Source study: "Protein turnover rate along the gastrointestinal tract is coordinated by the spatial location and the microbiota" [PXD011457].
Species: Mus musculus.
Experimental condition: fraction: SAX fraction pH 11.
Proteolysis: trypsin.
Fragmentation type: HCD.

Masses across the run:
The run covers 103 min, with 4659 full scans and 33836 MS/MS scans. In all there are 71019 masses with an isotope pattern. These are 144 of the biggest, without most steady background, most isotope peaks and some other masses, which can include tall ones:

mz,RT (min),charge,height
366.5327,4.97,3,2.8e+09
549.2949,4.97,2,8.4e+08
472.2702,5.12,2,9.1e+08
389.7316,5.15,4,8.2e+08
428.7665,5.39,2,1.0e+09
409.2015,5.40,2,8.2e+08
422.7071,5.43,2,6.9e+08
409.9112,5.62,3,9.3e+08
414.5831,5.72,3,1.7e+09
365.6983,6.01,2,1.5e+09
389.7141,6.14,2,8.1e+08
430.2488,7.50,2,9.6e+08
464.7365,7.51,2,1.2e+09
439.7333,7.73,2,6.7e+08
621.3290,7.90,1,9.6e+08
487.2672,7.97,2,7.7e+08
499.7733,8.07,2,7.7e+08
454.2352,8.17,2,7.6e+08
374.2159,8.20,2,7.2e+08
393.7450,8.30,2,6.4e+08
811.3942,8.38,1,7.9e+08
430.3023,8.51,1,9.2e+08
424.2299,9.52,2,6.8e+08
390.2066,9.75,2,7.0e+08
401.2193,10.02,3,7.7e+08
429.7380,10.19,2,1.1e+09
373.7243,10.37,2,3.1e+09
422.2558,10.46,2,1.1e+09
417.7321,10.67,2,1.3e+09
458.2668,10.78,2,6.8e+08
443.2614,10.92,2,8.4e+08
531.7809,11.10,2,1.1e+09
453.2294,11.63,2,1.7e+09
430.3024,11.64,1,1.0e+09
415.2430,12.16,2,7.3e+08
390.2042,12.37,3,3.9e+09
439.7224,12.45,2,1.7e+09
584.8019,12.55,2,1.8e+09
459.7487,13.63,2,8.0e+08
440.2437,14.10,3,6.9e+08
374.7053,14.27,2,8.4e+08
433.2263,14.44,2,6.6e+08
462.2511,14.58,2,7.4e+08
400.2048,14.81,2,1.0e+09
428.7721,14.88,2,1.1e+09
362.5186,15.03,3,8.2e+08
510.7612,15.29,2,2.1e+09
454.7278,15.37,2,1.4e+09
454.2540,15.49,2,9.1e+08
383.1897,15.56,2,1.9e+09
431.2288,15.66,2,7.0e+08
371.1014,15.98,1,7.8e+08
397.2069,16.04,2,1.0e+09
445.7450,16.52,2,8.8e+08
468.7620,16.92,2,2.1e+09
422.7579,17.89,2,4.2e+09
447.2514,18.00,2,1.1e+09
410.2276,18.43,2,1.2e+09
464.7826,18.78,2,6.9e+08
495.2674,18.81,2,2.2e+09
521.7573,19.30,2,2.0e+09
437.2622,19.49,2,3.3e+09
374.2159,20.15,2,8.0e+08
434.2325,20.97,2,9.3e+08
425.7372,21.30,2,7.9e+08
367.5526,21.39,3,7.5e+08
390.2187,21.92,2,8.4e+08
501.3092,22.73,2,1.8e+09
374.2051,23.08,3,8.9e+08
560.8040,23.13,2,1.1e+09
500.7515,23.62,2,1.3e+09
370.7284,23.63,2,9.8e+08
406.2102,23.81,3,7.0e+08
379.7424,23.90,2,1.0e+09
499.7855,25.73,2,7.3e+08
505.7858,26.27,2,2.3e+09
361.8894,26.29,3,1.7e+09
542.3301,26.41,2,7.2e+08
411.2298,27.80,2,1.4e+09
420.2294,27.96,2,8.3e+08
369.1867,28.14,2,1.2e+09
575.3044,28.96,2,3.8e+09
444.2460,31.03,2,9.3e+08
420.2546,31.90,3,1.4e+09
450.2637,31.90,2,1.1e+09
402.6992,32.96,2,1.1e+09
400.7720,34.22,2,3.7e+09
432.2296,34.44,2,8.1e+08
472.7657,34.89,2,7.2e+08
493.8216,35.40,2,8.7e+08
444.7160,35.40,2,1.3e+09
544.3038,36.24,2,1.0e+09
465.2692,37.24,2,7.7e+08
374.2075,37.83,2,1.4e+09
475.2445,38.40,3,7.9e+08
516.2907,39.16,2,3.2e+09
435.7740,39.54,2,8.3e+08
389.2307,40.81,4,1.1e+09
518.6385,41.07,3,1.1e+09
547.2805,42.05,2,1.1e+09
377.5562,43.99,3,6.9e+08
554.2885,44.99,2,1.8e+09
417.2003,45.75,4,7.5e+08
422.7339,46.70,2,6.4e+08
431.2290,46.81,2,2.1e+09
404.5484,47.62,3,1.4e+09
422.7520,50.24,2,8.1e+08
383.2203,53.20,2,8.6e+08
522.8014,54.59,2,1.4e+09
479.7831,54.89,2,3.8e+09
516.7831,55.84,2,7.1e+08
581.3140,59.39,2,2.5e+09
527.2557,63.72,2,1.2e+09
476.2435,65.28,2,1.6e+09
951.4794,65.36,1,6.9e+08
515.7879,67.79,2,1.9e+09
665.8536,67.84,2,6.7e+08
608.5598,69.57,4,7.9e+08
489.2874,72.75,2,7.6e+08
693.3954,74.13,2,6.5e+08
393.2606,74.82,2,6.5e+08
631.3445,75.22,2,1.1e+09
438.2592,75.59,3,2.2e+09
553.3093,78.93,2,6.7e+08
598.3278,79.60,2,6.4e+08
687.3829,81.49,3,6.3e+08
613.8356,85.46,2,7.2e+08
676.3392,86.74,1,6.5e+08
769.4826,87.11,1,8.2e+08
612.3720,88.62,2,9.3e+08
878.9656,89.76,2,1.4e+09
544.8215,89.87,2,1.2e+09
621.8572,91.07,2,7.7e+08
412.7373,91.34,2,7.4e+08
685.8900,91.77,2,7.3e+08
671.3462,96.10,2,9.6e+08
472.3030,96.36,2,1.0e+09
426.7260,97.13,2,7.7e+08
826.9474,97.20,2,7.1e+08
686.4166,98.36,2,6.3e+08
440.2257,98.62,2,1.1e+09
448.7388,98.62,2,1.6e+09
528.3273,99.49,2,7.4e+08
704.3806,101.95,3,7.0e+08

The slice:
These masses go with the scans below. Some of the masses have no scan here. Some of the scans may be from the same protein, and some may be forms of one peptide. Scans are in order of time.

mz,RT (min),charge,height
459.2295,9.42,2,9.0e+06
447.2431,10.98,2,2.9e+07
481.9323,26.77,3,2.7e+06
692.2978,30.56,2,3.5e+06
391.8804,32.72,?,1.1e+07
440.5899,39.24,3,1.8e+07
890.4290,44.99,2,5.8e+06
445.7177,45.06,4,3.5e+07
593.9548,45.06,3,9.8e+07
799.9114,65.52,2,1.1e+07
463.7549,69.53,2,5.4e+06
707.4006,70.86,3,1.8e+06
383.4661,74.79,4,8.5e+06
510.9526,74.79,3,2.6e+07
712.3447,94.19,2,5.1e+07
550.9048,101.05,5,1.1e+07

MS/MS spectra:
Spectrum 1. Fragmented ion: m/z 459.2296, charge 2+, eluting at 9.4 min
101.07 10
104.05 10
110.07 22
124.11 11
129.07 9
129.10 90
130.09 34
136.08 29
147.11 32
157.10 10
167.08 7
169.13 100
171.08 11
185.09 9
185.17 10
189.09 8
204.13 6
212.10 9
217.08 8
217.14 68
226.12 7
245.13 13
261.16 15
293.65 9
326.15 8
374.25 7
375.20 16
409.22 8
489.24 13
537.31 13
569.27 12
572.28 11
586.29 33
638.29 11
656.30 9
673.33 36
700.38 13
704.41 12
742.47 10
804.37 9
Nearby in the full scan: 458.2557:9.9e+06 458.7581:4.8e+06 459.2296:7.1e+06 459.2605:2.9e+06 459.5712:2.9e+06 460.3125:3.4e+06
Candidates:
- IMSPNNNK (confident, 99%)
Ions assigned:
147.11  y1+
261.16  y2+
375.20  y3+
489.24  y4+
586.29  y5+
293.65  y5++
673.33  y6+
804.37  y7+
245.13  b2+
129.10  y1-H2O+
130.09  y1-NH3+
569.27  y5-NH3+
656.30  y6-NH3+
217.14  a2+
157.10  internal-SP-CO
167.08  internal-SP-H2O
185.09  internal-SP
212.10  internal-PN
326.15  internal-PNN
104.05  Imm-M

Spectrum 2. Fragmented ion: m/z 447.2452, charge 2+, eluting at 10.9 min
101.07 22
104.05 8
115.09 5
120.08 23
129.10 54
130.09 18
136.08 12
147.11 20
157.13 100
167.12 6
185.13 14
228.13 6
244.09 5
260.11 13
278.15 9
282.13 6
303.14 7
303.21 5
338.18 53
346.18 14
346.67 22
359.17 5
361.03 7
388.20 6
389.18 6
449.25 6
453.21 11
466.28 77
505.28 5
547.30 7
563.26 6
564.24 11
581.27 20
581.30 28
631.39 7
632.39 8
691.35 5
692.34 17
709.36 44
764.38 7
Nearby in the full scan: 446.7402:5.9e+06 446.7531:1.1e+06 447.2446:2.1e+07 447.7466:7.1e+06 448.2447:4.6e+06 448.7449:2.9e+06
Candidates:
- ALQDYRK (confident, 99%)
Ions assigned:
147.11  y1+
303.21  y2+
466.28  y3+
581.30  y4+
709.36  y5+
185.13  b2+
129.10  y1-H2O+
130.09  y1-NH3+
449.25  y3-NH3+
691.35  y5-H2O+
692.34  y5-NH3+
346.18  y5-H2O++
346.67  y5-NH3++
167.12  b2-H2O+
157.13  a2+
244.09  internal-QD
563.26  internal-QDYR
101.07  Imm-Q
136.08  Imm-Y

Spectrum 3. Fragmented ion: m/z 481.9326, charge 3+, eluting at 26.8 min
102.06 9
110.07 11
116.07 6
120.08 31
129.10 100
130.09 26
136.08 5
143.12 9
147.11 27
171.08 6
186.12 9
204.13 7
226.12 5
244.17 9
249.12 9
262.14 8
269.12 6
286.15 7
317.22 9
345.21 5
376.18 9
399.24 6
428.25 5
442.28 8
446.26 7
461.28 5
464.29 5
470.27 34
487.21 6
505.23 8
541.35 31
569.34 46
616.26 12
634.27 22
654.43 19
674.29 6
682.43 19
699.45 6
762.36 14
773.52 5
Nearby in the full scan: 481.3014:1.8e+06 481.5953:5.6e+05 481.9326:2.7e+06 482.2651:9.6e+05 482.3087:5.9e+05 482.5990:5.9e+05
Candidates:
- ERLAVLKEENDK (confident, 99%)
Ions assigned:
147.11  y1+
262.14  y2+
376.18  y3+
505.23  y4+
634.27  y5+
762.36  y6+
286.15  b2+
399.24  b3+
470.27  b4+
569.34  b5+
682.43  b6+
129.10  y1-H2O+
130.09  y1-NH3+
487.21  y4-H2O+
616.26  y5-H2O+
269.12  b2-NH3+
461.28  b8-H2O++
102.06  a1+
442.28  a4+
541.35  a5+
654.43  a6+

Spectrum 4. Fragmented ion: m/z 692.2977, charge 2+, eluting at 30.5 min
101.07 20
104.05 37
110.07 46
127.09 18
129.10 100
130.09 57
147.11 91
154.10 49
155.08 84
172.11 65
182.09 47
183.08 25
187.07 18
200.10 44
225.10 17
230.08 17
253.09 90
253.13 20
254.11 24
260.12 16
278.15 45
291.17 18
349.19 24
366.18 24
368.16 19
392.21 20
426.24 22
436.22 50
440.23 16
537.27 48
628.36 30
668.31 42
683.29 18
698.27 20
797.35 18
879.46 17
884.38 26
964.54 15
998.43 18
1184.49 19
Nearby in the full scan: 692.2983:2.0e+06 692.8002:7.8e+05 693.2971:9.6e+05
Candidates:
- QAADNSEMTSAMK (confident, 99%)
Ions assigned:
147.11  y1+
278.15  y2+
349.19  y3+
436.22  y4+
537.27  y5+
668.31  y6+
797.35  y7+
884.38  y8+
998.43  y9+
1184.49  y11+
200.10  b2+
129.10  y1-H2O+
130.09  y1-NH3+
182.09  b2-H2O+
183.08  b2-NH3+
253.13  b3-H2O+
254.11  b3-NH3+
368.16  b4-H2O+
698.27  b7-H2O+
101.07  a1+
172.11  a2+
683.29  precursor-H2O++
187.07  internal-AD
230.08  internal-DN
260.12  internal-TSA
104.05  Imm-M

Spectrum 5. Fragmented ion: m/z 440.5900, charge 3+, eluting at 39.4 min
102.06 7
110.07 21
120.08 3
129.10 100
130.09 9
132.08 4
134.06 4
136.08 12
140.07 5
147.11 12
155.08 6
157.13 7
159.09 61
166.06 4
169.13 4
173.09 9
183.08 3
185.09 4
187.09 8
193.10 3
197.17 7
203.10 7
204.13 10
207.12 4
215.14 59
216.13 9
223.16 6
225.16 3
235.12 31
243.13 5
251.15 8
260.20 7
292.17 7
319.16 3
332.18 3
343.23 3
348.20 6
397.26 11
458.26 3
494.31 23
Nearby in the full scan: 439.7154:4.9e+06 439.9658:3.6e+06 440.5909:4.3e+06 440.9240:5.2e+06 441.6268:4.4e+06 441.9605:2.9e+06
Candidates:
- KLESKLDYKPV (probable, 90%)
Ions assigned:
215.14  y2+
343.23  y3+
458.26  b4+
225.16  b2-NH3+
102.06  Imm-E
136.08  Imm-Y

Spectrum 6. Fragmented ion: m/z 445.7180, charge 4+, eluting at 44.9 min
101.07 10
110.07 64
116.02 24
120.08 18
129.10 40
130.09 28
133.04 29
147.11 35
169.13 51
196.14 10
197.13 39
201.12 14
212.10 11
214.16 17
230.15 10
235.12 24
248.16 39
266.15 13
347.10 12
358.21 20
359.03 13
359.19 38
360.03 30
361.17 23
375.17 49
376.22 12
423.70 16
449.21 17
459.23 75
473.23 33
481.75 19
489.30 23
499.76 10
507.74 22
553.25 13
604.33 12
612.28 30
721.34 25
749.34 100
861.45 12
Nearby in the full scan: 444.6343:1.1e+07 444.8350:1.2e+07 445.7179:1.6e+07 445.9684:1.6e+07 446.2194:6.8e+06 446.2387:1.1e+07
Candidates:
- RYEYHPVC[+57.0215]ADLQTK (confident, 99%)
Ions assigned:
147.11  y1+
248.16  y2+
376.22  y3+
489.30  y4+
604.33  y5+
449.21  b3+
612.28  b4+
749.34  b5+
375.17  b5++
423.70  b6++
473.23  b7++
553.25  b8++
129.10  y1-H2O+
130.09  y1-NH3+
230.15  y2-H2O+
358.21  y3-H2O+
359.19  y3-NH3+
721.34  a5+
169.13  internal-PV-CO
197.13  internal-PV
235.12  internal-HP
347.10  internal-C[+57.0215]AD
101.07  Imm-Q
110.07  Imm-H
133.04  Imm-C(cam)

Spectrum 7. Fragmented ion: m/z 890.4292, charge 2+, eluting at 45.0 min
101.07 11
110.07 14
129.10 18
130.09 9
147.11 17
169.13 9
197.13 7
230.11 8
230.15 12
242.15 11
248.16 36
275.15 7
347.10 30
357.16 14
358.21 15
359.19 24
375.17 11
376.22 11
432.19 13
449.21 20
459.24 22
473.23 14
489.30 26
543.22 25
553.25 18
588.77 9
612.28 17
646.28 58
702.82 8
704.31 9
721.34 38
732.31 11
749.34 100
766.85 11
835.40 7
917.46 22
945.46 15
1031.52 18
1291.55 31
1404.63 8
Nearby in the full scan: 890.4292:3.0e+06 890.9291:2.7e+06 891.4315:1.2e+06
Same neutral mass as scan 6, at another charge and at about the same time. Recurring here: that scan's b4+, b5+, b7++, b8++, y1+, y2+, y3+ and y4+.
Candidates:
- RYEYHPVC[+57.0215]ADLQTK (confident, 99%)
Ions assigned:
147.11  y1+
248.16  y2+
376.22  y3+
489.30  y4+
835.40  y7+
1031.52  y9+
449.21  b3+
612.28  b4+
749.34  b5+
945.46  b7+
473.23  b7++
553.25  b8++
588.77  b9++
1291.55  b10+
646.28  b10++
1404.63  b11+
702.82  b11++
766.85  b12++
129.10  y1-H2O+
130.09  y1-NH3+
230.15  y2-H2O+
358.21  y3-H2O+
359.19  y3-NH3+
432.19  b3-NH3+
732.31  b5-NH3+
721.34  a5+
917.46  a7+
169.13  internal-PV-CO
197.13  internal-PV
230.11  internal-QT
242.15  internal-LQ
347.10  internal-C[+57.0215]AD
357.16  internal-PVC[+57.0215]
543.22  internal-PVC[+57.0215]AD
101.07  Imm-Q
110.07  Imm-H

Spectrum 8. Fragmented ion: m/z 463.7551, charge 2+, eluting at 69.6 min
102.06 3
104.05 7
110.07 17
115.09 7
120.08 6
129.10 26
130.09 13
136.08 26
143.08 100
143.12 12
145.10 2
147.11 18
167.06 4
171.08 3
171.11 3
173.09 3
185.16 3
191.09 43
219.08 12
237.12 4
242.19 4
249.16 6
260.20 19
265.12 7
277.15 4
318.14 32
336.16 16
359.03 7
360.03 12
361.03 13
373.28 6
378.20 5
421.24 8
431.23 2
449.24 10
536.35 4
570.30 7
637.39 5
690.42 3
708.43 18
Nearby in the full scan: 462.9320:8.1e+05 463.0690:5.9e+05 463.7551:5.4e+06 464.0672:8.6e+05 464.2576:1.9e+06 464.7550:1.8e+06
Candidates:
- SMATYILK (confident, 99%)
Ions assigned:
147.11  y1+
260.20  y2+
373.28  y3+
536.35  y4+
637.39  y5+
708.43  y6+
219.08  b2+
129.10  y1-H2O+
130.09  y1-NH3+
242.19  y2-H2O+
690.42  y6-H2O+
191.09  a2+
318.14  internal-ATY-H2O
336.16  internal-ATY
378.20  internal-TYI
449.24  internal-ATYI
104.05  Imm-M
136.08  Imm-Y

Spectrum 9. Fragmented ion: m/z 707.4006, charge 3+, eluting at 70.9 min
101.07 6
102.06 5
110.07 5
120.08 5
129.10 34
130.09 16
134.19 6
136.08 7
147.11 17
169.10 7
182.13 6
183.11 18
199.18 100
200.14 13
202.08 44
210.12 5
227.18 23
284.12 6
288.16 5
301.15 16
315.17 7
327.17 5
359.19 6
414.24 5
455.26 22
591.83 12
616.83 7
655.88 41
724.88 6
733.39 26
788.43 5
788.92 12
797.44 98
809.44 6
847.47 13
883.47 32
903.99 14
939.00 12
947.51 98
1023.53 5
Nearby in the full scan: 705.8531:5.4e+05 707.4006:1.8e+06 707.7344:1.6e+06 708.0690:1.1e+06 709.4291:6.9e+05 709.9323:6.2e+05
Candidates:
- IISNVPADSLIRTERPPNK (probable, 90%)
Ions assigned:
147.11  y1+
455.26  y4+
655.88  y11++
797.44  y14++
903.99  y16++
947.51  y17++
227.18  b2+
129.10  y1-H2O+
130.09  y1-NH3+
788.43  y14-H2O++
788.92  y14-NH3++
939.00  y17-NH3++
199.18  a2+
169.10  internal-PA
202.08  internal-SN
284.12  internal-PAD
301.15  internal-SNV
315.17  internal-ISN
414.24  internal-ISNV
102.06  Imm-E

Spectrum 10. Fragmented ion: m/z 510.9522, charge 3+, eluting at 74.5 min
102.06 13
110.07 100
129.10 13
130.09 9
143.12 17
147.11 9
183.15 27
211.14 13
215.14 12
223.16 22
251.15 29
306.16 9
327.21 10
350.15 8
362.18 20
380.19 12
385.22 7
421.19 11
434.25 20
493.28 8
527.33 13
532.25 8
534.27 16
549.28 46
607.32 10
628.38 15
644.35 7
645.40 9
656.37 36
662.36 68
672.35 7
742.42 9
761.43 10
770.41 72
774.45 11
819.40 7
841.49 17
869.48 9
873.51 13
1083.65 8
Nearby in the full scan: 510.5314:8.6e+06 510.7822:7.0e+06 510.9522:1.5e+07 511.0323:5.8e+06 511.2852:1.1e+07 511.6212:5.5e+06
Candidates:
- GIRLSENVIDRMK (confident, 99%)
Ions assigned:
147.11  y1+
434.25  y3+
549.28  y4+
662.36  y5+
761.43  y6+
327.21  b3+
527.33  b5+
656.37  b6+
770.41  b7+
869.48  b8+
129.10  y1-H2O+
130.09  y1-NH3+
532.25  y4-NH3+
644.35  y5-H2O+
143.12  a2+
628.38  a6+
742.42  a7+
841.49  a8+
385.22  internal-IDR
102.06  Imm-E
Apparently also in the isolation window: HLEINPDHPIVETLRQK (4+), giving b2+ 251.15, b3+ 380.19, b4+ 493.28, b5+ 607.32, y5+ 645.40, y6+ 774.45, b7+ 819.40, y7+ 873.51, y9+ 1083.65

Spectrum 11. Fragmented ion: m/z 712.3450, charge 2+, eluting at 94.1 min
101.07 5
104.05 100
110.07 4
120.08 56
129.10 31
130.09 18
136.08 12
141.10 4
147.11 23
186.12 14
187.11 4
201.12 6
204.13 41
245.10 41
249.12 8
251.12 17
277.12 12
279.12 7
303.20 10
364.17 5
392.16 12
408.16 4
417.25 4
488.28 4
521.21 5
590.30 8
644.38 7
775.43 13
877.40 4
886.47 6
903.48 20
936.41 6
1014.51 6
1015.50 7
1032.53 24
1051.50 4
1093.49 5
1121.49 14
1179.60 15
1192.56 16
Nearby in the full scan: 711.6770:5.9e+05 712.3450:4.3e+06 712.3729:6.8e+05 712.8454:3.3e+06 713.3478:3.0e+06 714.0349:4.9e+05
Candidates:
- [+42.0106]-AMFEQMRANVGK (confident, 99%)
Ions assigned:
147.11  y1+
204.13  y2+
303.20  y3+
417.25  y4+
488.28  y5+
644.38  y6+
775.43  y7+
903.48  y8+
1032.53  y9+
1179.60  y10+
590.30  y10++
245.10  b2+
392.16  b3+
521.21  b4+
936.41  b7+
1121.49  b9+
129.10  y1-H2O+
130.09  y1-NH3+
186.12  y2-H2O+
187.11  y2-NH3+
1014.51  y9-H2O+
1015.50  y9-NH3+
364.17  a3+
1093.49  a9+
249.12  internal-FE-CO
251.12  internal-MF-CO
277.12  internal-FE
279.12  internal-MF
408.16  internal-MFE
101.07  Imm-Q
104.05  Imm-M
120.08  Imm-F

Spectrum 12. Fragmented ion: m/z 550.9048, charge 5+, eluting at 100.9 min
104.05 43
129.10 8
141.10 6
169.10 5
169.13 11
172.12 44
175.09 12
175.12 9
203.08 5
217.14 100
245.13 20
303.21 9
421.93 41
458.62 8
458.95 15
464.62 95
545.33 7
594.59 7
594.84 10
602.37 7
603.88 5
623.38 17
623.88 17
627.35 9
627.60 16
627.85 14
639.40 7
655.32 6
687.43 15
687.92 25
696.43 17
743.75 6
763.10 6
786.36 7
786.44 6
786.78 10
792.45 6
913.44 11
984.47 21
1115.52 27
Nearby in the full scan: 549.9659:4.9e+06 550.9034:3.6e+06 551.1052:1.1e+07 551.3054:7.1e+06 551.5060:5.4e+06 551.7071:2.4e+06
Candidates:
- MIMATNRPDTLDPALLRPGRLDRK (possible, 60%)
- something else (possible, 40%)
Ions assigned:
303.21  y2+
687.43  y5+
696.43  y12++
464.62  y12+++
792.45  y21+++
245.13  b2+
129.10  y1-H2O+
603.88  y10-NH3++
639.40  y11-NH3++
687.92  y12-NH3++
217.14  a2+
141.10  internal-PA-CO
169.10  internal-PA
175.09  internal-MA-CO
203.08  internal-MA
104.05  Imm-M

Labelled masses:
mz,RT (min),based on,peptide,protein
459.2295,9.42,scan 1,IMSPNNNK,Baz1b
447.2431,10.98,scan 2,ALQDYRK,Psmc6
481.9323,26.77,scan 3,ERLAVLKEENDK,Baz1b
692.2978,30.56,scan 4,QAADNSEMTSAMK,Atrx
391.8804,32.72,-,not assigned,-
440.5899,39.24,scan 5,KLESKLDYKPV,Psmc6
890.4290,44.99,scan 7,RYEYHPVC[+57.0215]ADLQTK,Chchd3
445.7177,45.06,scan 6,RYEYHPVC[+57.0215]ADLQTK,Chchd3
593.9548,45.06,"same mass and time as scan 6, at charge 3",RYEYHPVC[+57.0215]ADLQTK,Chchd3
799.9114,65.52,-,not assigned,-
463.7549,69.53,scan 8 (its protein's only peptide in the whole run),SMATYILK,Tmem63a (rests on one peptide)
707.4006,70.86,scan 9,IISNVPADSLIRTERPPNK,Baz1b
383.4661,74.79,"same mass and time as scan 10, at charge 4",GIRLSENVIDRMK,Chchd3
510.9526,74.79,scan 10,GIRLSENVIDRMK,Chchd3
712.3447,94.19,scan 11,[+42.0106]-AMFEQMRANVGK,Eif3k
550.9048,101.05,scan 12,MIMATNRPDTLDPALLRPGRLDRK (uncertain),"Psmc6, if the peptide is right"

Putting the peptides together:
- Scans 1, 3 and 9: 3 peptides of Tyrosine-protein kinase BAZ1B (Baz1b, Q9Z277). These scans cover residues 232-250, 372-379 and 780-791 of its 1479 residues.
- Scans 2 and 5: 2 peptides of 26S proteasome regulatory subunit 10B (Psmc6, P62334). These scans cover residues 8-14 and 379-389 of its 389 residues. Scan 12 may belong here too.
- Scans 6, 7 and 10: 2 peptides of MICOS complex subunit Mic19 (Chchd3, Q9CRB9). These scans cover residues 25-37 and 176-189 of its 227 residues.